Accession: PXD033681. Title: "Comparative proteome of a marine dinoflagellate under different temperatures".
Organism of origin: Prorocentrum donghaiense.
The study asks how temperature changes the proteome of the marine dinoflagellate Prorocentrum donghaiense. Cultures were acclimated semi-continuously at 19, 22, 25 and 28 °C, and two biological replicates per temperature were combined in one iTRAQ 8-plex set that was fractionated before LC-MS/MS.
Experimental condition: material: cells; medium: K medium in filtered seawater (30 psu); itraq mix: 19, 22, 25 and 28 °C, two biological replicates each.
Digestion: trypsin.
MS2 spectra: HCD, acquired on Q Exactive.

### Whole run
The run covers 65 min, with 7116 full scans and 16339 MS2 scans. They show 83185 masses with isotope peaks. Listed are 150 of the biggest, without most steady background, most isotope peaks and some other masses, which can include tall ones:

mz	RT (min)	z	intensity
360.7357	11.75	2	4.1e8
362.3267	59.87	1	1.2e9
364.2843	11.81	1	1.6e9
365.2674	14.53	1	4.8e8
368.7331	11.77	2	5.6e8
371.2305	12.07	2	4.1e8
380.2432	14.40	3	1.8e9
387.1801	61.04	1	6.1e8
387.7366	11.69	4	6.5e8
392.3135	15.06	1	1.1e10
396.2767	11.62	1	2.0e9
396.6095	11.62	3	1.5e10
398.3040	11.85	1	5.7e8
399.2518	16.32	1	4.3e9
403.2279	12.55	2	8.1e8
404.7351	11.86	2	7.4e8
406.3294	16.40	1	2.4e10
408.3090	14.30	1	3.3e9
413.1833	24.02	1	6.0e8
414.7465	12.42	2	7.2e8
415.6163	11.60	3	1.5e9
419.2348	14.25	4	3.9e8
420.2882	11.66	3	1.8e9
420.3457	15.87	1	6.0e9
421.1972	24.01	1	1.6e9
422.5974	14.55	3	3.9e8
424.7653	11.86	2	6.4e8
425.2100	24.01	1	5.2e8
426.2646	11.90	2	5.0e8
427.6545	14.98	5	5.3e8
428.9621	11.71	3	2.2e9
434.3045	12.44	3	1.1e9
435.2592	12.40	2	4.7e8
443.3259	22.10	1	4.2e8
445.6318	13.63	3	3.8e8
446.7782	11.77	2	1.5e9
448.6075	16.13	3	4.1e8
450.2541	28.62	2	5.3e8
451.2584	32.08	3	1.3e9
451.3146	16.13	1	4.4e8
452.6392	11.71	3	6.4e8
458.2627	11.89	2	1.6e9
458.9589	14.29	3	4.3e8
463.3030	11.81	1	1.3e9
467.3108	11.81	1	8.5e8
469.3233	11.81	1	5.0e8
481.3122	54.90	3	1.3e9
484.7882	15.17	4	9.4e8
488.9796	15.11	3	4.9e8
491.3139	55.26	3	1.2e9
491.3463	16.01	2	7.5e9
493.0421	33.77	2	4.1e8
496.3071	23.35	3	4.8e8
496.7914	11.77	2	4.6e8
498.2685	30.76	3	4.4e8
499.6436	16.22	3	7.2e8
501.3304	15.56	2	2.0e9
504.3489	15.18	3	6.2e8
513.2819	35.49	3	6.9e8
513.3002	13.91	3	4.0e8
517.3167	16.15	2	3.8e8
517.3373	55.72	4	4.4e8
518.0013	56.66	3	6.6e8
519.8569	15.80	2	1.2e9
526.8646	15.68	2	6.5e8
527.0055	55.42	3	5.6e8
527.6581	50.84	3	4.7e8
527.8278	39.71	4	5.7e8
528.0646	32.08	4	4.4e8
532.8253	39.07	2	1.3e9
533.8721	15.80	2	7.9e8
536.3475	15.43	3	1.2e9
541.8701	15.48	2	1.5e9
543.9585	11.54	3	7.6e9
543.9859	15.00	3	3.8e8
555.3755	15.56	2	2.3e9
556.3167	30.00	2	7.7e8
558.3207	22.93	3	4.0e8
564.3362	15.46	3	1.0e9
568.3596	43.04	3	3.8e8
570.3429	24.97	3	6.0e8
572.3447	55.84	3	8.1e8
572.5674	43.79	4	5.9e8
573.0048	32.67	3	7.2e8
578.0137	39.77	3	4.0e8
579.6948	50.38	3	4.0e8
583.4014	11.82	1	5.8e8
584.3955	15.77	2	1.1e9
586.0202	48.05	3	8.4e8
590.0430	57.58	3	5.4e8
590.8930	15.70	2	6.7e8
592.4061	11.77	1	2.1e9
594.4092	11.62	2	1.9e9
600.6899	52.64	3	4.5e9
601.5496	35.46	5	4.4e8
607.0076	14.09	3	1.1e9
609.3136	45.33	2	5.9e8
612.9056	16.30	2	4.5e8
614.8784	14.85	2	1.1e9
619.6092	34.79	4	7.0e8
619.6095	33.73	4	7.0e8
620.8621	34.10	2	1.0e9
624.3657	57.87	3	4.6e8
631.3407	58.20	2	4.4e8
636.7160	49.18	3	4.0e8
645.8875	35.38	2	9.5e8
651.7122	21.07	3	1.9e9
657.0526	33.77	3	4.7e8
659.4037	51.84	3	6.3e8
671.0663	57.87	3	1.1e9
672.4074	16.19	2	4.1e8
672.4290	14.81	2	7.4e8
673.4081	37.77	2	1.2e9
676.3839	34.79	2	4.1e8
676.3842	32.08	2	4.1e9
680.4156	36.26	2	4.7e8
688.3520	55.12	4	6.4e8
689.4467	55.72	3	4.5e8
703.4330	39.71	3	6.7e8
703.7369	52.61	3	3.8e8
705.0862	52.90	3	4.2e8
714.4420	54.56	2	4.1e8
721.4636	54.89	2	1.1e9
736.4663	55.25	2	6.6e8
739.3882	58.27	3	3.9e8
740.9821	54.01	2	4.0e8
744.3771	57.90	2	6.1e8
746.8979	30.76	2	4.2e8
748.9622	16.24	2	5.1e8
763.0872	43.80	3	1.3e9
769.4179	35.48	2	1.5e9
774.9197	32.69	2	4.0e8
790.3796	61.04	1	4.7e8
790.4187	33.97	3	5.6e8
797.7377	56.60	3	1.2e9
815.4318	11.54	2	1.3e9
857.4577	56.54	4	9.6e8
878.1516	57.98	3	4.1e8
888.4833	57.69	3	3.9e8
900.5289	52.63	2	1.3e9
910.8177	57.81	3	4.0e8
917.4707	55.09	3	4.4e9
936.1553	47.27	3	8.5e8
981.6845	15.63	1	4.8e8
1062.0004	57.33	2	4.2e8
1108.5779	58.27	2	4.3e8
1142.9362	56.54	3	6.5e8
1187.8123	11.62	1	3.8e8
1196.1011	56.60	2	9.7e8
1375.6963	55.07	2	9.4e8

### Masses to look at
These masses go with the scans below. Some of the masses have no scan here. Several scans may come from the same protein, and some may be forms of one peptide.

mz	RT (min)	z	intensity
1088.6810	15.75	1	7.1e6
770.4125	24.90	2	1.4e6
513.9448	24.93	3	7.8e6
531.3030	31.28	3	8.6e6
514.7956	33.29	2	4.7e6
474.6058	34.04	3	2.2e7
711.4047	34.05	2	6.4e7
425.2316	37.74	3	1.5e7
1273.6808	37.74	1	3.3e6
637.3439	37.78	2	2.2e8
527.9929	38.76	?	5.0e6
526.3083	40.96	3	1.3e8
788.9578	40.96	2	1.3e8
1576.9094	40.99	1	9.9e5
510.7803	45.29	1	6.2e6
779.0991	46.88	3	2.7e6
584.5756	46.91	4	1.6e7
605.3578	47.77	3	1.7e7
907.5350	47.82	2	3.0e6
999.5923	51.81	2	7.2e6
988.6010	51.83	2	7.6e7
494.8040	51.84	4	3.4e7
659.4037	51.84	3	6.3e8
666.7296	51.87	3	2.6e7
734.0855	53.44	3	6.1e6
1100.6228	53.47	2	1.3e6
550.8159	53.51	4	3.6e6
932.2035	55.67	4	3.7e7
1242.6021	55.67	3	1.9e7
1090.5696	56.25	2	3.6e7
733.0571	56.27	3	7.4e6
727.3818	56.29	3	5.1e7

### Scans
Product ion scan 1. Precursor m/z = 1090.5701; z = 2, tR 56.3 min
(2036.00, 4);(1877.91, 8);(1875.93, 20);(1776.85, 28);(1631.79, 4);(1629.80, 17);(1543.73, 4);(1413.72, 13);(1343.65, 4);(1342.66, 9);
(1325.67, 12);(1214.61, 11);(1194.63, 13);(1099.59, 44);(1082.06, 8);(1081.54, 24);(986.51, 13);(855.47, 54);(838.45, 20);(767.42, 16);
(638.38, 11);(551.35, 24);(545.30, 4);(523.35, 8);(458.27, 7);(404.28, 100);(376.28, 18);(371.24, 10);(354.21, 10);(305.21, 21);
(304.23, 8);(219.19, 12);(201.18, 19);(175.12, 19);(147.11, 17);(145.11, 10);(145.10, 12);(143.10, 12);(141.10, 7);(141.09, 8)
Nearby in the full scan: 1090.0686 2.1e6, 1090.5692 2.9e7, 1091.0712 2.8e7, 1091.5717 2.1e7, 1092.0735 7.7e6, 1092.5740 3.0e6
Ion assignments: 855.47 y9; 1099.59 y11; 305.21 cleaved tag; 175.12 y1; 1413.72 y14; 986.51 y10; 1214.61 y12; 354.21 y3-NH3; 371.24 y3; 458.27 y4; 545.30 y5
Possible identities: {"(itraq8)-IFAEAQDLMPGGVSSPVR as its M+2 isotope": "leaning", "(itraq8)-IFAEAQ(deam)DLMPGGVSSPVR as its M+1 isotope": "doubtful"}
The extra dalton could be deamidation or an isotope peak.
Protein: glutamate-1-semialdehyde 2,1-aminomutase (PCOR1329_LOCUS13405, A0ABN9QQ86, Prorocentrum cordatum)

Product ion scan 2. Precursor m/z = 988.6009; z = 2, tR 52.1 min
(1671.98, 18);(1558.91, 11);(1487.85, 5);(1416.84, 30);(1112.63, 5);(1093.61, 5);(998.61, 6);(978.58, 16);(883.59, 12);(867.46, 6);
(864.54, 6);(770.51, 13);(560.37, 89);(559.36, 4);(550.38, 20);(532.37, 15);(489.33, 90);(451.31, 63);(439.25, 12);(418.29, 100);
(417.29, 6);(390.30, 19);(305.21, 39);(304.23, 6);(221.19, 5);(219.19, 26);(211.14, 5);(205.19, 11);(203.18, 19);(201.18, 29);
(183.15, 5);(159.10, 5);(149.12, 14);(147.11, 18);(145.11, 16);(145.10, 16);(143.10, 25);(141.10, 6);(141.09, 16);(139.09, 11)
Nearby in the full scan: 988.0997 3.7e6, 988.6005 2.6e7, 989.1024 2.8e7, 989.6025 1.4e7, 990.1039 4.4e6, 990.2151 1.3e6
Ion assignments: 418.29 b1; 489.33 b2; 560.37 b3; 451.31 y1; 305.21 cleaved tag; 1416.84 y10; 550.38 y2; 390.30 a1; 978.58 y6; 532.37 a3; 770.51 b5; 439.25 PLID internal; 883.59 b6; 1558.91 y12; 998.61 b7; 864.54 y5; 1093.61 y7; 183.15 PL-CO internal; 1487.85 y11; 211.14 PL internal
Possible identities: {"(itraq8)-IAAPLIDNSNLVK(itraq8)": "confident"}
Protein: Subtilisin (PCOR1329_LOCUS27986, A0ABN9SAC2, Prorocentrum cordatum)

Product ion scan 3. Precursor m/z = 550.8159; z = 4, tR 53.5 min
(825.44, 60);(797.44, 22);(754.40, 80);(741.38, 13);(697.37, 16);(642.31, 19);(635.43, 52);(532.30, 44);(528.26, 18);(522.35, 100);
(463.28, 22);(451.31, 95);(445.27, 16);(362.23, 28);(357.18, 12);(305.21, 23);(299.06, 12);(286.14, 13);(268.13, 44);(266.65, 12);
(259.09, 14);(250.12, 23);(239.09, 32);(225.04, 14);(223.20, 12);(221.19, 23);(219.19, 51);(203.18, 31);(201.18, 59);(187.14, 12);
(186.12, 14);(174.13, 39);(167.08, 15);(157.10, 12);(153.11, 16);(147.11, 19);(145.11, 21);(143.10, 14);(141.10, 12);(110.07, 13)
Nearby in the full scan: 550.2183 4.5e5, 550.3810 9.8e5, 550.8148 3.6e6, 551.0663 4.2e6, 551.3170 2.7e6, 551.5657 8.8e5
Ion assignments: 522.35 y2; 451.31 y1; 754.40 b5; 825.44 b6; 635.43 y3; 268.13 PST-H2O internal; 532.30 b3-H2O; 362.23 b1; 305.21 cleaved tag; 797.44 a6; 463.28 b2; 642.31 PSTLEN internal; 528.26 PSTLE internal; 445.27 b2-H2O; 697.37 b4; 286.14 PST internal; 357.18 LEN internal
Possible identities: {"(itraq8)-GTSFGAPSTLENVLAK(itraq8)": "confident"}
Protein: glutamate-1-semialdehyde 2,1-aminomutase (PCOR1329_LOCUS13405, A0ABN9QQ86, Prorocentrum cordatum)

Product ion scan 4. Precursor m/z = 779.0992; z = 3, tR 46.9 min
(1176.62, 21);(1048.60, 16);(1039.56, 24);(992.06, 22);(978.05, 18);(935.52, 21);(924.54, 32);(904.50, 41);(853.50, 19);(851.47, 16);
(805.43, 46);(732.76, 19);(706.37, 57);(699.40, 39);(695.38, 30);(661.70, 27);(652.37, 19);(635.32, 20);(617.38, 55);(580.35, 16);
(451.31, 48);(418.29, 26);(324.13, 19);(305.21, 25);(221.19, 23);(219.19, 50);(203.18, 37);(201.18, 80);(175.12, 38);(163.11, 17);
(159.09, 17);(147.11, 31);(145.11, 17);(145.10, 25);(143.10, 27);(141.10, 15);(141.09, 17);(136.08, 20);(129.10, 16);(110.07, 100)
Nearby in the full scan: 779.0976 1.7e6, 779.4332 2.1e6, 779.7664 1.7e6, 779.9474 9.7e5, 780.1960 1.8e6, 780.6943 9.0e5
Ion assignments: 110.07 immonium H; 706.37 b5; 617.38 y5; 805.43 b6; 904.50 b7; 175.12 y1; 924.54 y8; 1039.56 y9; 1176.62 y10; 635.32 b4; 853.50 y7; 324.13 AHD internal
Possible identities: {"(itraq8)-SGGEAVVLAAHDAHVPVFVR": "confident"}
Protein: Glycoside hydrolase family 31 N-terminal domain-containing protein (PCOR1329_LOCUS49099, A0ABN9UNT6, Prorocentrum cordatum)

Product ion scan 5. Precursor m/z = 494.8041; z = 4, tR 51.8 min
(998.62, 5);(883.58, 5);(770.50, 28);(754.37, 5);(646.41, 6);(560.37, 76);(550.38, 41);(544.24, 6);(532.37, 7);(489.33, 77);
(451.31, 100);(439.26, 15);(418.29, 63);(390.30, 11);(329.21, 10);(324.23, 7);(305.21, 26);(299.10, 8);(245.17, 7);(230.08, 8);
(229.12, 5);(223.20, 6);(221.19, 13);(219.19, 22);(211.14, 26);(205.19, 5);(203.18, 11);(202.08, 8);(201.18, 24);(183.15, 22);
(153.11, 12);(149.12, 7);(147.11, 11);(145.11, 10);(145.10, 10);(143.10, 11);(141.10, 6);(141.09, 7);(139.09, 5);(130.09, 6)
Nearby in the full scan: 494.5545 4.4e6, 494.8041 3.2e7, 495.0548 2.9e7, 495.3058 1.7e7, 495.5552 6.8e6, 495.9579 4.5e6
Same neutral mass as scan 2, at another charge and at about the same time. The peaks in common include that scan's b1, b2, b3, b5, b6, y1 and y2.
Ion assignments: 451.31 y1; 489.33 b2; 560.37 b3; 418.29 b1; 550.38 y2; 770.50 b5; 211.14 PL internal; 305.21 cleaved tag; 183.15 PL-CO internal; 439.26 PLID internal; 390.30 a1; 230.08 DN internal; 202.08 NS internal; 532.37 a3; 324.23 PLI internal; 883.58 b6; 229.12 ID internal
Possible identities: {"(itraq8)-IAAPLIDNSNLVK(itraq8)": "confident"}
Protein: Subtilisin (PCOR1329_LOCUS27986, A0ABN9SAC2, Prorocentrum cordatum)

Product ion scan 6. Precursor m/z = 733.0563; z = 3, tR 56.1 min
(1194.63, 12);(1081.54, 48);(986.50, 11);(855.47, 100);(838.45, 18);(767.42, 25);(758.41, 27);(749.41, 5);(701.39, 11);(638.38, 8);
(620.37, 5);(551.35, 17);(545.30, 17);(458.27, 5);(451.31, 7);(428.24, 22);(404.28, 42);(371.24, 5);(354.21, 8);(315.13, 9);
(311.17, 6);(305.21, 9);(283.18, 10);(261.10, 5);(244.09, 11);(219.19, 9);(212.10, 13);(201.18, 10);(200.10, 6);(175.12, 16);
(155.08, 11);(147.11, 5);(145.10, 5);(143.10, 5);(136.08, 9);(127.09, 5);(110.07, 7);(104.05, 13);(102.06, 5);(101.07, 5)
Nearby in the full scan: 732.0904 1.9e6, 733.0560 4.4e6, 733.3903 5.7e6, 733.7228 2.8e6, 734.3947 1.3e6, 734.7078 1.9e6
Ion assignments: 855.47 y9; 758.41 y8; 428.24 y9^2; 545.30 y5; 175.12 y1; 212.10 PGG internal; 104.05 immonium M; 244.09 QD internal; 701.39 y7; 155.08 PG internal; 315.13 AQD internal; 305.21 cleaved tag; 354.21 y3-NH3; 200.10 AQ internal; 311.17 PGGV internal; 102.06 immonium E; 458.27 y4; 127.09 PG-CO internal; 371.24 y3; 101.07 immonium Q
Possible identities: {"(itraq8)-IFAEAQDLM(ox)PGGVSSPVR as its M+3 isotope": "fairly confident"}
Protein: glutamate-1-semialdehyde 2,1-aminomutase (PCOR1329_LOCUS13405, A0ABN9QQ86, Prorocentrum cordatum)

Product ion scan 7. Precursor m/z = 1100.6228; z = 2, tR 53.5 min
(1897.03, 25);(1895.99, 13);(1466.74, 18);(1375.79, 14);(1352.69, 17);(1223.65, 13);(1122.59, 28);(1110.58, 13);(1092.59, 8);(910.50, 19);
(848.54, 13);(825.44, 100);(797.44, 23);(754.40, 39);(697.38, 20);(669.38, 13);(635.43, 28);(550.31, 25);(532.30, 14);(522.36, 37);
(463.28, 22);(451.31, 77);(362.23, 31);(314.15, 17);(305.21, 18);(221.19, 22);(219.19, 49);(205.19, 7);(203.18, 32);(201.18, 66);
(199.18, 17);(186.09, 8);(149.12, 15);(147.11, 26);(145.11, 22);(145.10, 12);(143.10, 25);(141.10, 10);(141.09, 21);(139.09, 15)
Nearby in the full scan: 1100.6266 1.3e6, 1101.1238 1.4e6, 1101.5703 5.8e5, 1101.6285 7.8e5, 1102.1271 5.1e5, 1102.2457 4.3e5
The same neutral mass as scan 3, at another charge and at about the same time. Recurring here: scan 3's b1, b2, b4, b5, b6, y1, y2 and y3.
Ion assignments: 825.44 b6; 451.31 y1; 754.40 b5; 522.36 y2; 362.23 b1; 635.43 y3; 550.31 b3; 797.44 a6; 463.28 b2; 697.38 b4; 1466.74 b12; 305.21 cleaved tag; 1352.69 b11; 532.30 b3-H2O; 1375.79 y10; 848.54 y5; 1110.58 b9; 1223.65 b10; 669.38 a4
Possible identities: {"(itraq8)-GTSFGAPSTLENVLAK(itraq8)": "confident"}
Protein: glutamate-1-semialdehyde 2,1-aminomutase (PCOR1329_LOCUS13405, A0ABN9QQ86, Prorocentrum cordatum)

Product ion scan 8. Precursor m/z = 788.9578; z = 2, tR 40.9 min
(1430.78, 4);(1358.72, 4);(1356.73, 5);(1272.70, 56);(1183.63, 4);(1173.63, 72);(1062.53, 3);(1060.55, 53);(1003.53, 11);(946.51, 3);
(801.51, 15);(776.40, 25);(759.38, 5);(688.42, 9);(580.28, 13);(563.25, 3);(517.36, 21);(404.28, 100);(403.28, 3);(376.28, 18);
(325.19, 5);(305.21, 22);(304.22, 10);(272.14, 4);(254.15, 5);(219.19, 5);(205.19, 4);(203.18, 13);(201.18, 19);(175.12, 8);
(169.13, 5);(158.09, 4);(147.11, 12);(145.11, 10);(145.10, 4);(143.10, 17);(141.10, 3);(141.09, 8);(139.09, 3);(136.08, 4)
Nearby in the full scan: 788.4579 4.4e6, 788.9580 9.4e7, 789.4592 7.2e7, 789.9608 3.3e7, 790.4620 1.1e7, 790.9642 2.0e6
Ion assignments: 404.28 b1; 1173.63 y13; 1060.55 y12; 776.40 y8; 305.21 cleaved tag; 517.36 b2; 376.28 a1; 801.51 b6; 580.28 y6; 1003.53 y11; 688.42 b5; 175.12 y1; 254.15 PVG internal; 325.19 GGLP internal; 759.38 y8-NH3; 136.08 immonium Y; 272.14 y3-NH3; 158.09 y1-NH3; 563.25 y6-NH3; 946.51 y10
Possible identities: {"(itraq8)-VIGGGLPVGAYGGR": "confident"}
Protein: glutamate-1-semialdehyde 2,1-aminomutase (PCOR1329_LOCUS13405, A0ABN9QQ86, Prorocentrum cordatum)

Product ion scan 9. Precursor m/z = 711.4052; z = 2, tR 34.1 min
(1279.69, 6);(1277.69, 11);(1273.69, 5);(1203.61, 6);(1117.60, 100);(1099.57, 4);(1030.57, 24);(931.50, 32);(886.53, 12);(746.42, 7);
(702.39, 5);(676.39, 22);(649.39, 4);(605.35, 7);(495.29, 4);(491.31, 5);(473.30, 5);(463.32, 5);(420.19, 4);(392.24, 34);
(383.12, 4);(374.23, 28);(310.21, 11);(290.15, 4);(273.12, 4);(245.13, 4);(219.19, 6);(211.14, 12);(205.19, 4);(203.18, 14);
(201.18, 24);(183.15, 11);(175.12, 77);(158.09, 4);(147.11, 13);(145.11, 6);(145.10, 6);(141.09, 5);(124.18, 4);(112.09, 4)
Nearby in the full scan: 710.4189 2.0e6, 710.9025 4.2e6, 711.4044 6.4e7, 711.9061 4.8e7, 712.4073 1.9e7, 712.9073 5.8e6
Ion assignments: 175.12 y1; 392.24 b1; 931.50 y9; 1030.57 y10; 676.39 b5; 886.53 b7; 211.14 PI internal; 183.15 PI-CO internal; 310.21 PIV internal; 746.42 y6; 605.35 b4; 473.30 b2-H2O; 463.32 a2; 491.31 b2; 702.39 precursor-H2O^2; 290.15 y2; 273.12 y2-NH3; 112.09 immonium R-NH3; 158.09 y1-NH3; 420.19 y3-NH3
Possible identities: {"(itraq8)-SVGGAPIVFDR": "confident"}
Protein: glutamate-1-semialdehyde 2,1-aminomutase (PCOR1329_LOCUS13405, A0ABN9QQ86, Prorocentrum cordatum)

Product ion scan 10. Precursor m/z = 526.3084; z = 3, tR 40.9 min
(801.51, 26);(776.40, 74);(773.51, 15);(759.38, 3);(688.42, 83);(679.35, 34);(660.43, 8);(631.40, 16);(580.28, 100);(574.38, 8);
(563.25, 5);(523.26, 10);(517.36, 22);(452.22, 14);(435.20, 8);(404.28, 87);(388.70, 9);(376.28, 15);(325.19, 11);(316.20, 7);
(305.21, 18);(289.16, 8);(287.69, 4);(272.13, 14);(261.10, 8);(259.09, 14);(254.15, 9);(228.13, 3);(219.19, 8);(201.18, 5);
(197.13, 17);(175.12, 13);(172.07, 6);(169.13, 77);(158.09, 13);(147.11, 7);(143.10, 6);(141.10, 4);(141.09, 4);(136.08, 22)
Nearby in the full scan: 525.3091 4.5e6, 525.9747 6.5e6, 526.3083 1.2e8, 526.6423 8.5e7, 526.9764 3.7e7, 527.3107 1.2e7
The same neutral mass as scan 8, at another charge and at about the same time. Recurring here: that scan's b1, b2, b5, b6, y1, y6 and y8.
Ion assignments: 580.28 y6; 404.28 b1; 688.42 b5; 169.13 PV-CO internal; 776.40 y8; 679.35 y7; 801.51 b6; 136.08 immonium Y; 517.36 b2; 197.13 PV internal; 631.40 b4; 376.28 a1; 773.51 a6; 272.13 y3-NH3; 452.22 y4; 158.09 y1-NH3; 175.12 y1; 325.19 GGLP internal; 523.26 y5; 388.70 y8^2; 254.15 PVG internal; 435.20 y4-NH3; 660.43 a5; 574.38 b3; 289.16 y3; 172.07 GGG internal; 563.25 y6-NH3; 759.38 y8-NH3; 228.13 IGG internal
Possible identities: {"(itraq8)-VIGGGLPVGAYGGR": "confident"}
Protein: glutamate-1-semialdehyde 2,1-aminomutase (PCOR1329_LOCUS13405, A0ABN9QQ86, Prorocentrum cordatum)

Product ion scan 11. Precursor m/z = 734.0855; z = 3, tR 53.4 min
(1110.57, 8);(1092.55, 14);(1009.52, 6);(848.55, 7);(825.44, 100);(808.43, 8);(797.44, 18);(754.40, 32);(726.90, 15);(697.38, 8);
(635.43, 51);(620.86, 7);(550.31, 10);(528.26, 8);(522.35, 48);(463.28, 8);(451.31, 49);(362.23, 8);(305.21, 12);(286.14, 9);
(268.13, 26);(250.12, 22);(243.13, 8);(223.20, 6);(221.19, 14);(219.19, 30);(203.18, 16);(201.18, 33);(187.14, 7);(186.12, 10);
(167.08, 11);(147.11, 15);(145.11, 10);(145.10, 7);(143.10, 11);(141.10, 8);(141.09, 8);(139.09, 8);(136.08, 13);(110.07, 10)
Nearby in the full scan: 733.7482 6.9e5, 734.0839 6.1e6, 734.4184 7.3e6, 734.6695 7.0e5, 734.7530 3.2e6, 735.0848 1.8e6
Same neutral mass as scan 3, in a different charge state and at about the same time. The peaks in common include that scan's b1, b2, b4, b5, b6, y1, y2 and y3.
Ion assignments: 825.44 b6; 635.43 y3; 451.31 y1; 522.35 y2; 754.40 b5; 268.13 PST-H2O internal; 797.44 a6; 1092.55 b9-H2O; 305.21 cleaved tag; 550.31 b3; 286.14 PST internal; 697.38 b4; 463.28 b2; 362.23 b1; 528.26 PSTLE internal; 243.13 LE internal; 1110.57 b9; 848.55 y5; 1009.52 b8
Possible identities: {"(itraq8)-GTSFGAPSTLENVLAK(itraq8)": "confident"}
Protein: glutamate-1-semialdehyde 2,1-aminomutase (PCOR1329_LOCUS13405, A0ABN9QQ86, Prorocentrum cordatum)

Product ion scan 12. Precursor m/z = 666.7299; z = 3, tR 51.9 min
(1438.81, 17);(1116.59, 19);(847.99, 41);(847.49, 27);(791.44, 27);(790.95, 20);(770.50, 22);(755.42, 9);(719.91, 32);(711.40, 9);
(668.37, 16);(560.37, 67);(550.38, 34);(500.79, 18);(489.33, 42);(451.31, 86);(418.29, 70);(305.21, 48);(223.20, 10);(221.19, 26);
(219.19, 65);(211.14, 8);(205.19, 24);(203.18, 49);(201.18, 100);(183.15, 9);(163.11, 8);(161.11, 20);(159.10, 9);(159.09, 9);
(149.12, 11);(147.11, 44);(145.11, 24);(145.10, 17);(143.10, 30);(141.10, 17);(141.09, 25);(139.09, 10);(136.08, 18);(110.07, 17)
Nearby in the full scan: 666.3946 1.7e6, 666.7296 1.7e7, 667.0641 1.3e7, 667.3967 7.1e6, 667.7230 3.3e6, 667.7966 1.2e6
Against scan 5, this peptide measures about 21.98 Da heavier. The peaks in common include scan 5's b1, b2, b3, b5, y1 and y2.
Ion assignments: 451.31 y1; 418.29 b1; 560.37 b3; 305.21 cleaved tag; 489.33 b2; 550.38 y2; 719.91 y10^2; 770.50 b5; 790.95 y12^2; 1438.81 y10; 755.42 y11^2; 711.40 y10-NH3^2
Possible identities: {"(itraq8)-IAAPLIDNSNLVK(itraq8) with a sodium ion in place of a proton (+21.982 Da) (unlocalised)": "fairly confident"}
Protein: Subtilisin (PCOR1329_LOCUS27986, A0ABN9SAC2, Prorocentrum cordatum)

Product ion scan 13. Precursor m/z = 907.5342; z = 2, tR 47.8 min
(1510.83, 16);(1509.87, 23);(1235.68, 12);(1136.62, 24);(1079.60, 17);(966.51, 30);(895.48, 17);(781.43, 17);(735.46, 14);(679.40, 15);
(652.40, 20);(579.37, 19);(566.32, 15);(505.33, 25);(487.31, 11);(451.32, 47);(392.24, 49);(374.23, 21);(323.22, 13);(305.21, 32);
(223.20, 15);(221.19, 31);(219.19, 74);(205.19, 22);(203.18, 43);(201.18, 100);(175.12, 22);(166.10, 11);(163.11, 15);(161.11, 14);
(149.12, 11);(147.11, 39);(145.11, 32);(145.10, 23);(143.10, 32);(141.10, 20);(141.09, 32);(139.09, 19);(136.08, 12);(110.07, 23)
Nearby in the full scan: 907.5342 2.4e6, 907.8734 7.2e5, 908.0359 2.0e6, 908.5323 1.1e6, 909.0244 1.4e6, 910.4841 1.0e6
Ion assignments: 392.24 b1; 451.32 y1; 305.21 cleaved tag; 966.51 b6; 505.33 b2; 1136.62 b8; 652.40 b3; 579.37 y2; 1079.60 b7; 781.43 b4; 895.48 b5; 735.46 y4; 1235.68 b9; 487.31 b2-H2O
Possible identities: {"(itraq8)-SIFENAIGVQK(itraq8)": "confident"}
Protein: Pyruvate:ferredoxin (Flavodoxin) oxidoreductase (PCOR1329_LOCUS4591, A0ABN9PS01, Prorocentrum cordatum)

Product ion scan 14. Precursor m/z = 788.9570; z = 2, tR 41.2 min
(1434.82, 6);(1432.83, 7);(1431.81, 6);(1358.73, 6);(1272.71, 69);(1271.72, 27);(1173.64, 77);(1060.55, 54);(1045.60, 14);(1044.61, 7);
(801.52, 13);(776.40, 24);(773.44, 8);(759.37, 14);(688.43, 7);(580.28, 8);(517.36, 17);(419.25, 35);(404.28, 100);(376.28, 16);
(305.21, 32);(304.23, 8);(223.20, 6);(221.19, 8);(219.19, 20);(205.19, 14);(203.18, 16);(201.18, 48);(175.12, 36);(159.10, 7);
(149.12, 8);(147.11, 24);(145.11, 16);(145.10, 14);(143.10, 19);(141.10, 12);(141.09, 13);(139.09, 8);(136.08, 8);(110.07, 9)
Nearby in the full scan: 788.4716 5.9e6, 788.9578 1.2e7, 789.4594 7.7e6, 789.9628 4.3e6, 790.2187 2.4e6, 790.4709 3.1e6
The same precursor as scan 8 and at about the same time. Recurring here: that scan's b2, b5, b6, y1, y6, y8, y12 and y13.
Ion assignments: 404.28 b1; 1173.64 y13; 1060.55 y12; 175.12 y1; 776.40 y8; 517.36 b2; 376.28 a1; 759.37 y8-NH3; 801.52 b6; 136.08 immonium Y; 580.28 y6; 688.43 b5
Possible identities: {"(itraq8)-VIGGGLPVGAYGGR": "fairly confident"}
Protein: glutamate-1-semialdehyde 2,1-aminomutase (PCOR1329_LOCUS13405, A0ABN9QQ86, Prorocentrum cordatum)

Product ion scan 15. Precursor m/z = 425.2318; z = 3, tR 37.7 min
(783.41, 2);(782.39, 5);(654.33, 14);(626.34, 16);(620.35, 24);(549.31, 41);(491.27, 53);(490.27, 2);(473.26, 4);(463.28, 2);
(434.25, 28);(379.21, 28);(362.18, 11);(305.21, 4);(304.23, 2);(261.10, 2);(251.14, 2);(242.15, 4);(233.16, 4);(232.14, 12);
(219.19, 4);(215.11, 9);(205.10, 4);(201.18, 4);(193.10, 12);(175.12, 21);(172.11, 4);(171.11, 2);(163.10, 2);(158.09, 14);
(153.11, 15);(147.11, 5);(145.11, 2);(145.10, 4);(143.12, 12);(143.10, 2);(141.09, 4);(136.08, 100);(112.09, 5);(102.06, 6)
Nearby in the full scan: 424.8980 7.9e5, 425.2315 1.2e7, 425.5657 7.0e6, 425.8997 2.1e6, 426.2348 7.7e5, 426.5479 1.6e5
Ion assignments: 136.08 immonium Y; 491.27 b2; 549.31 y5; 434.25 b1; 379.21 y3; 620.35 y6; 175.12 y1; 626.34 a3; 158.09 y1-NH3; 654.33 b3; 143.12 GL-CO internal; 232.14 y2; 362.18 y3-NH3; 215.11 y2-NH3; 102.06 immonium E; 782.39 b5; 112.09 immonium R-NH3; 305.21 cleaved tag; 473.26 b2-H2O; 205.10 FG internal; 242.15 AGL internal; 463.28 a2; 783.41 y7; 171.11 GL internal
Possible identities: {"(itraq8)-EGYAGLFGR": "confident"}
Protein: Mitochondrial carrier protein (PCOR1329_LOCUS81173, A0ABN9Y2V0, Prorocentrum cordatum)

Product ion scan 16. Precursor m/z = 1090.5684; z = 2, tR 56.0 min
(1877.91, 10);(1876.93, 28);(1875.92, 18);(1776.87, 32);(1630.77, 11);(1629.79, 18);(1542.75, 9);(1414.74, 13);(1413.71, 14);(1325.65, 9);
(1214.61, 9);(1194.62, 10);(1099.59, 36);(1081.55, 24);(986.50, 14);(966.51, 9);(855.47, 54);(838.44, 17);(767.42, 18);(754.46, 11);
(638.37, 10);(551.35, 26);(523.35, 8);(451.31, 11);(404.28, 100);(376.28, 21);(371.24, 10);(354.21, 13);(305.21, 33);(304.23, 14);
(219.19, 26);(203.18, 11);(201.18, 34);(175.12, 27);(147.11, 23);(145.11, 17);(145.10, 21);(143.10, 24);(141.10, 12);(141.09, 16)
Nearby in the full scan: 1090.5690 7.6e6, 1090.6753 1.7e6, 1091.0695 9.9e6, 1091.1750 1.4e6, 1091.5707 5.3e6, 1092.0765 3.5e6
Ion assignments: 855.47 y9; 1099.59 y11; 305.21 cleaved tag; 175.12 y1; 838.44 y9-NH3; 986.50 y10; 1413.71 y14; 354.21 y3-NH3; 371.24 y3; 1214.61 y12; 1325.65 y13-NH3; 1542.75 y15
Possible identities: {"(itraq8)-IFAEAQDLMPGGVSSPVR as its M+2 isotope": "fairly confident"}
Protein: glutamate-1-semialdehyde 2,1-aminomutase (PCOR1329_LOCUS13405, A0ABN9QQ86, Prorocentrum cordatum)

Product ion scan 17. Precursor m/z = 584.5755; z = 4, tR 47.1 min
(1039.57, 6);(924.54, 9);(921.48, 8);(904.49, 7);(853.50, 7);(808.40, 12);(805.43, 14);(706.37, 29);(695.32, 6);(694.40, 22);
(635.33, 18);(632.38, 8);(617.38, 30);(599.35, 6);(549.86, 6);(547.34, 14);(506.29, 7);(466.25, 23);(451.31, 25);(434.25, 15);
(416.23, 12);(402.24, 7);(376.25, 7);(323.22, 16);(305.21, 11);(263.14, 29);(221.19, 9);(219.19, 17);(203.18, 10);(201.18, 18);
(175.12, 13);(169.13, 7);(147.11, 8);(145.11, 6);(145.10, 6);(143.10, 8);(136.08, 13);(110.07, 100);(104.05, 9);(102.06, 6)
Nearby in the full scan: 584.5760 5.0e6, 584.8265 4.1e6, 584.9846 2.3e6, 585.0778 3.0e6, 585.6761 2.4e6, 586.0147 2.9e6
Same neutral mass as scan 4, in a different charge state and at about the same time. Shared peaks include scan 4's b5, b6, b7, y1, y5, y7, y8 and y9.
Ion assignments: 110.07 immonium H; 617.38 y5; 706.37 b5; 635.33 b4; 805.43 b6; 175.12 y1; 305.21 cleaved tag; 924.54 y8; 506.29 b3; 904.49 b7; 853.50 y7; 1039.57 y9; 102.06 immonium E
Possible identities: {"(itraq8)-SGGEAVVLAAHDAHVPVFVR": "confident"}
Protein: Glycoside hydrolase family 31 N-terminal domain-containing protein (PCOR1329_LOCUS49099, A0ABN9UNT6, Prorocentrum cordatum)

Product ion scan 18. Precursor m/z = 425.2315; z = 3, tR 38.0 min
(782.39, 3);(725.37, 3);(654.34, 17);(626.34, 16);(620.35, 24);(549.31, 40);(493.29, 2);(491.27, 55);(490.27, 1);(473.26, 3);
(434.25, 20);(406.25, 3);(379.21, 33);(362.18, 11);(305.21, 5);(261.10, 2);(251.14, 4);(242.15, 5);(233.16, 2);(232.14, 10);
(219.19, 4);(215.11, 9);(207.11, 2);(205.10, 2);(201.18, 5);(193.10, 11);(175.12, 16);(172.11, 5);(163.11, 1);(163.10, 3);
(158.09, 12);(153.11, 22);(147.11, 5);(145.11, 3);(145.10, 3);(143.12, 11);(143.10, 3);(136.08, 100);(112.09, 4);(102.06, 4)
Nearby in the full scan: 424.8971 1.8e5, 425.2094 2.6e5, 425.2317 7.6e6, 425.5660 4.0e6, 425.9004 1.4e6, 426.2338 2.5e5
The same precursor as scan 15 and at about the same time. Shared peaks include that scan's b2, b3, b5, y1, y2, y3, y5 and y6.
Ion assignments: 136.08 immonium Y; 491.27 b2; 549.31 y5; 379.21 y3; 620.35 y6; 434.25 b1; 654.34 b3; 175.12 y1; 626.34 a3; 158.09 y1-NH3; 362.18 y3-NH3; 232.14 y2; 215.11 y2-NH3; 242.15 AGL internal; 102.06 immonium E; 112.09 immonium R-NH3; 725.37 b4; 782.39 b5; 473.26 b2-H2O; 406.25 a1; 205.10 FG internal
Possible identities: {"(itraq8)-EGYAGLFGR": "confident"}
Protein: Mitochondrial carrier protein (PCOR1329_LOCUS81173, A0ABN9Y2V0, Prorocentrum cordatum)

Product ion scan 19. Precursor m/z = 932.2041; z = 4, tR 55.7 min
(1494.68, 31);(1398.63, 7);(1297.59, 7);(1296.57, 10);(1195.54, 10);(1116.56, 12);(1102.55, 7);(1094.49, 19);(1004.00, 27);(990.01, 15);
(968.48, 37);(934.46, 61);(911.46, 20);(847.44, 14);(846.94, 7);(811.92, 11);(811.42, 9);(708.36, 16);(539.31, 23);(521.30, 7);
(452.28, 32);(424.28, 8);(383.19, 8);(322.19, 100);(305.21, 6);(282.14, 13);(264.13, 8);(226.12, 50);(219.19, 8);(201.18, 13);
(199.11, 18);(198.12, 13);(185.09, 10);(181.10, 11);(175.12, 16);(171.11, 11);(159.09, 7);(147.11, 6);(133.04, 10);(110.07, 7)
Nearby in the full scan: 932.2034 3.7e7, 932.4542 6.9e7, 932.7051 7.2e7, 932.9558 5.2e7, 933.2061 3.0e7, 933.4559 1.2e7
Ion assignments: 322.19 y2; 934.46 y8; 226.12 PQ internal; 968.48 b14^2; 452.28 b1; 1494.68 y13; 1004.00 b15^2; 539.31 b2; 911.46 b13^2; 1094.49 y9; 199.11 PT internal; 708.36 y6; 175.12 y1; 847.44 b12^2 M+1; 198.12 PQ-CO internal; 1116.56 b17^2; 171.11 PT-CO internal; 811.92 b11^2 M+1; 181.10 PT-H2O internal; 185.09 SP internal; 1195.54 y10; 1296.57 y11; 133.04 immonium C(cam); 811.42 b11^2; 424.28 a1; 846.94 b12^2; 159.09 immonium W; 521.30 b2-H2O
Possible identities: {"(itraq8)-FSPENFRPVGWAENAPQPTTTC(cam)PEGTLDFR": "confident"}
Protein: Rieske domain-containing protein (PCOR1329_LOCUS66146, A0ABN9WFF0, Prorocentrum cordatum)

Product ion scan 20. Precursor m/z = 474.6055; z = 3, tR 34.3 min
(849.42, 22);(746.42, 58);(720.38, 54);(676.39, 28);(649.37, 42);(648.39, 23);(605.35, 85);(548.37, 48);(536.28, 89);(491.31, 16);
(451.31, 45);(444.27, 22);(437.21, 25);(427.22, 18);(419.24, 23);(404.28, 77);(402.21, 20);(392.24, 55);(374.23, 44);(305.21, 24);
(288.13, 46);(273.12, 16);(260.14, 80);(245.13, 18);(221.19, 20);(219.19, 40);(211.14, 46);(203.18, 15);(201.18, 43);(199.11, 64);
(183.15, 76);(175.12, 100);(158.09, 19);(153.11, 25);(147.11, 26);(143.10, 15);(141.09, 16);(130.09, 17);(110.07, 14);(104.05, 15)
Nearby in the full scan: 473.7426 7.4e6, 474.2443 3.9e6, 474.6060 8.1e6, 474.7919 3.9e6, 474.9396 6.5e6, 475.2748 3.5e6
The same neutral mass as scan 9, in a different charge state and at about the same time. Recurring here: that scan's b1, b2, b4, b5, y1 and y6.
Ion assignments: 175.12 y1; 536.28 y4; 605.35 b4; 746.42 y6; 392.24 b1; 649.37 y5; 676.39 b5; 437.21 y3; 648.39 a5; 158.09 y1-NH3; 273.12 y2-NH3; 491.31 b2
Possible identities: {"(itraq8)-SVGGAPIVFDR": "confident"}
Protein: glutamate-1-semialdehyde 2,1-aminomutase (PCOR1329_LOCUS13405, A0ABN9QQ86, Prorocentrum cordatum)

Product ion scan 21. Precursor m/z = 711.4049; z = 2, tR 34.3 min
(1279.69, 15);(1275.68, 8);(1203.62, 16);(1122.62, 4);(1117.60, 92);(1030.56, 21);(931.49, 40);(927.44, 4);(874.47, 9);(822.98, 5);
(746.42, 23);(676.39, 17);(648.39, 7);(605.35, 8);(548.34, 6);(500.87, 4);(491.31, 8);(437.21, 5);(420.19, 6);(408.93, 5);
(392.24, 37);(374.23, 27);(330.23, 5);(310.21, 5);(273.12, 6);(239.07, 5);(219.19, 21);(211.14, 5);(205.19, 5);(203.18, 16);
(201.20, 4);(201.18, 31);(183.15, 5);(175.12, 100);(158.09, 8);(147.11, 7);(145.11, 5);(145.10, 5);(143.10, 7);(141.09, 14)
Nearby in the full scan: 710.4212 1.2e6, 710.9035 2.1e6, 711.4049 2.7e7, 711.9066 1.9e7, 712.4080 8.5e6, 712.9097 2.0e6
Same neutral mass as scan 20, in a different charge state and at about the same time. The peaks in common include that scan's b1, b2, b4, b5, y1, y3 and y6.
Ion assignments: 175.12 y1; 931.49 y9; 392.24 b1; 746.42 y6; 1030.56 y10; 676.39 b5; 874.47 y8; 605.35 b4; 158.09 y1-NH3; 491.31 b2; 648.39 a5; 420.19 y3-NH3; 211.14 PI internal; 183.15 PI-CO internal; 437.21 y3
Possible identities: {"(itraq8)-SVGGAPIVFDR": "confident"}
Protein: glutamate-1-semialdehyde 2,1-aminomutase (PCOR1329_LOCUS13405, A0ABN9QQ86, Prorocentrum cordatum)

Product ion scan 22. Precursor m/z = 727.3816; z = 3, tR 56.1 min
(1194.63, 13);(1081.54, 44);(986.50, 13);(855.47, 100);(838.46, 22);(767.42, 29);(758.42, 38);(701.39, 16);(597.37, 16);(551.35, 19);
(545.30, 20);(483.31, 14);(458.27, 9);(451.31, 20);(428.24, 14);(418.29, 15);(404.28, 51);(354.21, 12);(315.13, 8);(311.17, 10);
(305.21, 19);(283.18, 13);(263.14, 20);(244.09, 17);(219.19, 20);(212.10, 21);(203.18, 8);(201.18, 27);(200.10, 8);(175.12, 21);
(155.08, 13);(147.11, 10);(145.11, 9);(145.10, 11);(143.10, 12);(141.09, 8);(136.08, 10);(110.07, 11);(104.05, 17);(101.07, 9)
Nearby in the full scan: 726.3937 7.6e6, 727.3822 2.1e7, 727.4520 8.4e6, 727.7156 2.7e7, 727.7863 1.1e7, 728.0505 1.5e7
Ion assignments: 855.47 y9; 758.42 y8; 212.10 PGG internal; 175.12 y1; 545.30 y5; 305.21 cleaved tag; 104.05 immonium M; 701.39 y7; 418.29 b1; 428.24 y9^2; 986.50 y10; 354.21 y3-NH3; 311.17 PGGV internal; 458.27 y4
Possible identities: {"(itraq8)-IFAEAQ(deam)DLMPGGVSSPVR as its M+1 isotope": "leaning", "(itraq8)-IFAEAQDLMPGGVSSPVR as its M+2 isotope": "doubtful"}
The extra dalton could be deamidation or an isotope peak.
Protein: glutamate-1-semialdehyde 2,1-aminomutase (PCOR1329_LOCUS13405, A0ABN9QQ86, Prorocentrum cordatum)

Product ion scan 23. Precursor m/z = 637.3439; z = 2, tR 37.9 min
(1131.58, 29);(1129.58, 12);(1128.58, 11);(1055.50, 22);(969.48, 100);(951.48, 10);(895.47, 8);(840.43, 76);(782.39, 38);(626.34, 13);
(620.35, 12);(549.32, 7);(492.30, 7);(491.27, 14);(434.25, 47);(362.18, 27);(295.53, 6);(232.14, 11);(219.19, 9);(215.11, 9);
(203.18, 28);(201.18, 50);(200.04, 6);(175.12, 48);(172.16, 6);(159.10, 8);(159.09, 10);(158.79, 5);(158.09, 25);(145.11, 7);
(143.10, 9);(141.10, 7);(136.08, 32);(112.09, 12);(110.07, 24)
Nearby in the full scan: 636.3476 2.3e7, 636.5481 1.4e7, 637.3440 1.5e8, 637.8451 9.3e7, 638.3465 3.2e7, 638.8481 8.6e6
Same neutral mass as scan 15, at another charge and at about the same time. The peaks in common include scan 15's b1, b2, b5, y1, y2, y5 and y6.
Ion assignments: 840.43 y8; 175.12 y1; 434.25 b1; 782.39 b5; 136.08 immonium Y; 362.18 y3-NH3; 158.09 y1-NH3; 491.27 b2; 626.34 a3; 112.09 immonium R-NH3; 620.35 y6; 232.14 y2; 215.11 y2-NH3; 895.47 b6; 549.32 y5; 492.30 y4
Possible identities: {"(itraq8)-EGYAGLFGR": "confident"}
Protein: Mitochondrial carrier protein (PCOR1329_LOCUS81173, A0ABN9Y2V0, Prorocentrum cordatum)

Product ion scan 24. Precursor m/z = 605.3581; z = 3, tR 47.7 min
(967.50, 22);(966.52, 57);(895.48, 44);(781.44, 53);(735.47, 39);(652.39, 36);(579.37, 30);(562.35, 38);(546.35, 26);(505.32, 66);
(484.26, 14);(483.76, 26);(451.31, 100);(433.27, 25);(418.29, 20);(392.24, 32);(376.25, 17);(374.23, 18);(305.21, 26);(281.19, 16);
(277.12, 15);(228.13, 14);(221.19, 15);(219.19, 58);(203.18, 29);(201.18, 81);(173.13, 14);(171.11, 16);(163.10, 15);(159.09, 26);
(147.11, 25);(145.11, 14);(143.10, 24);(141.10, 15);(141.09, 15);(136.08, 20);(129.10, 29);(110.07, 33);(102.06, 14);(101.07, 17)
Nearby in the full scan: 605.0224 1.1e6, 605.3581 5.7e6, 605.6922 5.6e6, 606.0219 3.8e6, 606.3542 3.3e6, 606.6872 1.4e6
The same neutral mass as scan 13, at another charge and at about the same time. Shared peaks include scan 13's b2, b3, b4, b5, b6, y1, y2 and y4.
Ion assignments: 451.31 y1; 505.32 b2; 966.52 b6; 781.44 b4; 895.48 b5; 735.47 y4; 562.35 y2-NH3; 652.39 b3; 392.24 b1; 579.37 y2; 305.21 cleaved tag; 101.07 immonium Q; 171.11 IG internal; 277.12 FE internal; 102.06 immonium E; 228.13 VQ internal
Possible identities: {"(itraq8)-SIFENAIGVQK(itraq8)": "confident"}
Protein: Pyruvate:ferredoxin (Flavodoxin) oxidoreductase (PCOR1329_LOCUS4591, A0ABN9PS01, Prorocentrum cordatum)

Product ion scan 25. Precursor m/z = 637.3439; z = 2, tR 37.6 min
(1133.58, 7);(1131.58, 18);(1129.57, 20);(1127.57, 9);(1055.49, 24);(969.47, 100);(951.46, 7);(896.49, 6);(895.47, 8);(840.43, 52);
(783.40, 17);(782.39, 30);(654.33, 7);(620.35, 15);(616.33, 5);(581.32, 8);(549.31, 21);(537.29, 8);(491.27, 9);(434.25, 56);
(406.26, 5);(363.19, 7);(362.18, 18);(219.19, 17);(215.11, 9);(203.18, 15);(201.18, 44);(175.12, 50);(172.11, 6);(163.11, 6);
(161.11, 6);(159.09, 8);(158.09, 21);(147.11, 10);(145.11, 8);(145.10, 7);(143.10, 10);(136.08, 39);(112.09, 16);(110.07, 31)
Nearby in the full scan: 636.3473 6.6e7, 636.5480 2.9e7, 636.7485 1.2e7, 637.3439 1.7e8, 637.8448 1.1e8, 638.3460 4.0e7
The same precursor as scan 23 and at about the same time. Recurring here: scan 23's b1, b2, b5, b6, y1, y5, y6 and y8.
Ion assignments: 434.25 b1; 840.43 y8; 175.12 y1; 136.08 immonium Y; 782.39 b5; 549.31 y5; 158.09 y1-NH3; 362.18 y3-NH3; 783.40 y7; 112.09 immonium R-NH3; 620.35 y6; 215.11 y2-NH3; 491.27 b2; 895.47 b6; 654.33 b3; 406.26 a1
Possible identities: {"(itraq8)-EGYAGLFGR": "confident"}
Protein: Mitochondrial carrier protein (PCOR1329_LOCUS81173, A0ABN9Y2V0, Prorocentrum cordatum)

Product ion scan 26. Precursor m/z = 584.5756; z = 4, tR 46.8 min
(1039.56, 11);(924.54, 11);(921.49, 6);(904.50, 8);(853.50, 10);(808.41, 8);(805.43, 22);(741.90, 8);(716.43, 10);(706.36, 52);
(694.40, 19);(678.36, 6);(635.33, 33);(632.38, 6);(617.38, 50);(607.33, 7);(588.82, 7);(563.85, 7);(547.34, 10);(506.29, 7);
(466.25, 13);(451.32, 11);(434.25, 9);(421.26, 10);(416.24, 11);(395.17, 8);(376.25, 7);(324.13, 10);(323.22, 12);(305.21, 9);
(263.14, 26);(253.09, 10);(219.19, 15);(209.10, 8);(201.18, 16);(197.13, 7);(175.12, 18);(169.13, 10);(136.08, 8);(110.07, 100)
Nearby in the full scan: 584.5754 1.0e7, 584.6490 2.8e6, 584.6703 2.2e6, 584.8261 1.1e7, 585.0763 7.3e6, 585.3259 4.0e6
Same precursor as scan 17 and at about the same time. The peaks in common include scan 17's b5, b6, b7, y1, y5, y7, y8 and y9.
Ion assignments: 110.07 immonium H; 706.36 b5; 617.38 y5; 635.33 b4; 805.43 b6; 175.12 y1; 1039.56 y9; 924.54 y8; 324.13 AHD internal; 253.09 HD internal; 716.43 y6; 169.13 VP-CO internal; 421.26 y3; 853.50 y7; 305.21 cleaved tag; 395.17 AAHD internal; 904.50 b7; 209.10 AH internal; 741.90 b13^2; 506.29 b3; 607.33 a4; 588.82 y10^2; 197.13 VP internal
Possible identities: {"(itraq8)-SGGEAVVLAAHDAHVPVFVR": "confident"}
Protein: Glycoside hydrolase family 31 N-terminal domain-containing protein (PCOR1329_LOCUS49099, A0ABN9UNT6, Prorocentrum cordatum)

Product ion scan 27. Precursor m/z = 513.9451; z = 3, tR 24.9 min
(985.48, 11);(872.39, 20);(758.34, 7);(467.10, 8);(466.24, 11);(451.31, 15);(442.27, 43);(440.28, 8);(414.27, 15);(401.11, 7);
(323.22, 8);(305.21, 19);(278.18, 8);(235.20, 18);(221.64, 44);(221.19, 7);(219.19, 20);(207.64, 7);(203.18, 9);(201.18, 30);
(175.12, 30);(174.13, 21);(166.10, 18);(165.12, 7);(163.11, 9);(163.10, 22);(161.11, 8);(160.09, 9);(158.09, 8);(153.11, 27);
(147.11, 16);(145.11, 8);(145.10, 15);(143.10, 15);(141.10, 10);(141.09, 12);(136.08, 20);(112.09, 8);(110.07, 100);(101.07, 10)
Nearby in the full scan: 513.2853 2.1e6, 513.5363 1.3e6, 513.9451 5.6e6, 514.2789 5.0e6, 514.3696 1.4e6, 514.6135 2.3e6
Ion assignments: 110.07 immonium H; 221.64 b1^2; 442.27 b1; 175.12 y1; 136.08 immonium Y; 872.39 y6; 414.27 a1; 985.48 y7; 466.24 y3; 101.07 immonium Q; 278.18 b2^2; 158.09 y1-NH3; 112.09 immonium R-NH3; 758.34 y5
Possible identities: {"(itraq8)-HLLNYEQYR": "fairly confident"}
Protein: Glycoside hydrolase family 31 N-terminal domain-containing protein (PCOR1329_LOCUS49099, A0ABN9UNT6, Prorocentrum cordatum)

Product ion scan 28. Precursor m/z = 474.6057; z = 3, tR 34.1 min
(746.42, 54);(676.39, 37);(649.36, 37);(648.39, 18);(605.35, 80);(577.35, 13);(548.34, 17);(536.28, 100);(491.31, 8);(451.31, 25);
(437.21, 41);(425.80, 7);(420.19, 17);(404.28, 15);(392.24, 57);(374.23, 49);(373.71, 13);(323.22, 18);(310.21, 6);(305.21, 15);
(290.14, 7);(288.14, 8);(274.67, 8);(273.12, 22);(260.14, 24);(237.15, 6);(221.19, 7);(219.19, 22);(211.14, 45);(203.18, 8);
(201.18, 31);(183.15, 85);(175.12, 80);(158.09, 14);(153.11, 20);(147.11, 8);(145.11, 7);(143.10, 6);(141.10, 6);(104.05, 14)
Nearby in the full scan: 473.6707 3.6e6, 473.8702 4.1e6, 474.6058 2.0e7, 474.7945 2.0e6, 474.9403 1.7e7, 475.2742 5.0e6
Same neutral mass as scan 21, at another charge and at about the same time. Shared peaks include that scan's b1, b2, b4, b5, y1, y3 and y6.
Ion assignments: 536.28 y4; 183.15 PI-CO internal; 175.12 y1; 605.35 b4; 392.24 b1; 746.42 y6; 211.14 PI internal; 437.21 y3; 676.39 b5; 649.36 y5; 273.12 y2-NH3; 648.39 a5; 548.34 b3; 420.19 y3-NH3; 305.21 cleaved tag; 158.09 y1-NH3; 373.71 y6^2; 491.31 b2; 290.14 y2; 310.21 PIV internal
Possible identities: {"(itraq8)-SVGGAPIVFDR": "confident"}
Protein: glutamate-1-semialdehyde 2,1-aminomutase (PCOR1329_LOCUS13405, A0ABN9QQ86, Prorocentrum cordatum)

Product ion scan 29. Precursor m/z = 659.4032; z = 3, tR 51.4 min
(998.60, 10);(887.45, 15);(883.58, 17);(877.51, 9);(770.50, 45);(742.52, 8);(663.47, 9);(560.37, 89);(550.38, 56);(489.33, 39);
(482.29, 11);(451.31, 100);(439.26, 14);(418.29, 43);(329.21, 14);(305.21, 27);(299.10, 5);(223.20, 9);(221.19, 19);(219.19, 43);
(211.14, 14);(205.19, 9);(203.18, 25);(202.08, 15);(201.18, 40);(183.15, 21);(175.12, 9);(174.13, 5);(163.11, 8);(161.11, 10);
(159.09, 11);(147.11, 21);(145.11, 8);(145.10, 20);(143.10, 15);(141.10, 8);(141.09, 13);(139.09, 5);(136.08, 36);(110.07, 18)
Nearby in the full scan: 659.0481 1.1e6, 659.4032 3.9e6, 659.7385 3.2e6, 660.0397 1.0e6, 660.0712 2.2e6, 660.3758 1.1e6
Same neutral mass as scan 5, in a different charge state and at about the same time. The peaks in common include that scan's b1, b2, b3, b5, b6, y1 and y2.
Ion assignments: 451.31 y1; 560.37 b3; 550.38 y2; 770.50 b5; 418.29 b1; 489.33 b2; 305.21 cleaved tag; 183.15 PL-CO internal; 883.58 b6; 202.08 NS internal; 211.14 PL internal; 998.60 b7; 663.47 y3
Possible identities: {"(itraq8)-IAAPLIDNSNLVK(itraq8)": "confident"}
Protein: Subtilisin (PCOR1329_LOCUS27986, A0ABN9SAC2, Prorocentrum cordatum)

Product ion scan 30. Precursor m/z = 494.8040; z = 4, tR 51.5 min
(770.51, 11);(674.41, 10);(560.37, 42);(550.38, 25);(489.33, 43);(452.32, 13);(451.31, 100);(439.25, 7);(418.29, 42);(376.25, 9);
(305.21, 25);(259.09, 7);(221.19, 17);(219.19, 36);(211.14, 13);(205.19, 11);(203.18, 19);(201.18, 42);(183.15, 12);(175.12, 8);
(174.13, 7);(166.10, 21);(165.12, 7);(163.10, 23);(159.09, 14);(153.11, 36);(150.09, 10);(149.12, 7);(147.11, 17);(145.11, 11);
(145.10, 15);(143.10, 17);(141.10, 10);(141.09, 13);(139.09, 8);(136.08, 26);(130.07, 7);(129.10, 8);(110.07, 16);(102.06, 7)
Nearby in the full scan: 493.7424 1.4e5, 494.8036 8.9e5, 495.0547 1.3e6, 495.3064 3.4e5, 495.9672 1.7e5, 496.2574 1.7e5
Same neutral mass as scan 2, in a different charge state. The peaks in common include that scan's b1, b2, b3, b5, y1 and y2.
Ion assignments: 451.31 y1; 489.33 b2; 560.37 b3; 418.29 b1; 550.38 y2; 305.21 cleaved tag; 770.51 b5; 439.25 PLID internal
Possible identities: {"(itraq8)-IAAPLIDNSNLVK(itraq8)": "confident"}
Protein: Subtilisin (PCOR1329_LOCUS27986, A0ABN9SAC2, Prorocentrum cordatum)

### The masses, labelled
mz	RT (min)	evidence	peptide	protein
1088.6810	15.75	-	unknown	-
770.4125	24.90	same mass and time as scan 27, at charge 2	(itraq8)-HLLNYEQYR	Glycoside hydrolase family 31 N-terminal domain-containing protein (A0ABN9UNT6)
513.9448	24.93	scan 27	(itraq8)-HLLNYEQYR	Glycoside hydrolase family 31 N-terminal domain-containing protein (A0ABN9UNT6)
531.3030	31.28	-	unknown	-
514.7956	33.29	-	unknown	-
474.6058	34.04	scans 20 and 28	(itraq8)-SVGGAPIVFDR	glutamate-1-semialdehyde 2,1-aminomutase (A0ABN9QQ86)
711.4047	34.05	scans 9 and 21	(itraq8)-SVGGAPIVFDR	glutamate-1-semialdehyde 2,1-aminomutase (A0ABN9QQ86)
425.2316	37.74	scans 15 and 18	(itraq8)-EGYAGLFGR	Mitochondrial carrier protein (A0ABN9Y2V0)
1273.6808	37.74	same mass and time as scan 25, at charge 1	(itraq8)-EGYAGLFGR	Mitochondrial carrier protein (A0ABN9Y2V0)
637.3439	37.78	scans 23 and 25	(itraq8)-EGYAGLFGR	Mitochondrial carrier protein (A0ABN9Y2V0)
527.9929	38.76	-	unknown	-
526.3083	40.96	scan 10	(itraq8)-VIGGGLPVGAYGGR	glutamate-1-semialdehyde 2,1-aminomutase (A0ABN9QQ86)
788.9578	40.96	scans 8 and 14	(itraq8)-VIGGGLPVGAYGGR	glutamate-1-semialdehyde 2,1-aminomutase (A0ABN9QQ86)
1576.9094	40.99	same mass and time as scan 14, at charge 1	(itraq8)-VIGGGLPVGAYGGR	glutamate-1-semialdehyde 2,1-aminomutase (A0ABN9QQ86)
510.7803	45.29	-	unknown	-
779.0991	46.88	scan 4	(itraq8)-SGGEAVVLAAHDAHVPVFVR	Glycoside hydrolase family 31 N-terminal domain-containing protein (A0ABN9UNT6)
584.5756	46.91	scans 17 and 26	(itraq8)-SGGEAVVLAAHDAHVPVFVR	Glycoside hydrolase family 31 N-terminal domain-containing protein (A0ABN9UNT6)
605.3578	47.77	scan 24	(itraq8)-SIFENAIGVQK(itraq8)	Pyruvate:ferredoxin (Flavodoxin) oxidoreductase (A0ABN9PS01)
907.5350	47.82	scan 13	(itraq8)-SIFENAIGVQK(itraq8)	Pyruvate:ferredoxin (Flavodoxin) oxidoreductase (A0ABN9PS01)
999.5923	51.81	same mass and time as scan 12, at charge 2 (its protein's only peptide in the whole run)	(itraq8)-IAAPLIDNSNLVK(itraq8) plus a sodium ion in place of a proton (+21.982 Da), site not determined	Subtilisin (A0ABN9SAC2) (rests on one peptide)
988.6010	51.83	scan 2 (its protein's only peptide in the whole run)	(itraq8)-IAAPLIDNSNLVK(itraq8)	Subtilisin (A0ABN9SAC2) (rests on one peptide)
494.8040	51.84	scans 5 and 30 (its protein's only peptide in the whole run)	(itraq8)-IAAPLIDNSNLVK(itraq8)	Subtilisin (A0ABN9SAC2) (rests on one peptide)
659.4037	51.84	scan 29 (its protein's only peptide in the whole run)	(itraq8)-IAAPLIDNSNLVK(itraq8)	Subtilisin (A0ABN9SAC2) (rests on one peptide)
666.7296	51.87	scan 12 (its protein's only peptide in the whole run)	(itraq8)-IAAPLIDNSNLVK(itraq8) plus a sodium ion in place of a proton (+21.982 Da), site not determined	Subtilisin (A0ABN9SAC2) (rests on one peptide)
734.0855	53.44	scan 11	(itraq8)-GTSFGAPSTLENVLAK(itraq8)	glutamate-1-semialdehyde 2,1-aminomutase (A0ABN9QQ86)
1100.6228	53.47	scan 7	(itraq8)-GTSFGAPSTLENVLAK(itraq8)	glutamate-1-semialdehyde 2,1-aminomutase (A0ABN9QQ86)
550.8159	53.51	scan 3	(itraq8)-GTSFGAPSTLENVLAK(itraq8)	glutamate-1-semialdehyde 2,1-aminomutase (A0ABN9QQ86)
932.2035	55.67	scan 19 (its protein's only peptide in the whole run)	(itraq8)-FSPENFRPVGWAENAPQPTTTC(cam)PEGTLDFR	Rieske domain-containing protein (A0ABN9WFF0) (rests on one peptide)
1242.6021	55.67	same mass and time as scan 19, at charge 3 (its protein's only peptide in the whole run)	(itraq8)-FSPENFRPVGWAENAPQPTTTC(cam)PEGTLDFR	Rieske domain-containing protein (A0ABN9WFF0) (rests on one peptide)
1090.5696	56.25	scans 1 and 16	(itraq8)-IFAEAQDLMPGGVSSPVR as its M+2 isotope	glutamate-1-semialdehyde 2,1-aminomutase (A0ABN9QQ86)
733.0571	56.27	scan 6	(itraq8)-IFAEAQDLM(ox)PGGVSSPVR as its M+3 isotope	glutamate-1-semialdehyde 2,1-aminomutase (A0ABN9QQ86)
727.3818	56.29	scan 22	(itraq8)-IFAEAQ(deam)DLMPGGVSSPVR as its M+1 isotope (uncertain)	glutamate-1-semialdehyde 2,1-aminomutase (A0ABN9QQ86)

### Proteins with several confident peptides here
- Scans 1, 3, 6, 7, 8, 9, 10, 11, 14, 16, 20, 21, 22 and 28: 4 peptides of glutamate-1-semialdehyde 2,1-aminomutase (PCOR1329_LOCUS13405, A0ABN9QQ86, Prorocentrum cordatum). These scans cover residues 101-118, 122-132, 176-191 and 358-371 of its 517 residues.
- Scans 4, 17, 26 and 27: 2 peptides of Glycoside hydrolase family 31 N-terminal domain-containing protein (PCOR1329_LOCUS49099, A0ABN9UNT6, Prorocentrum cordatum). These scans cover residues 191-199 and 776-795 of its 954 residues.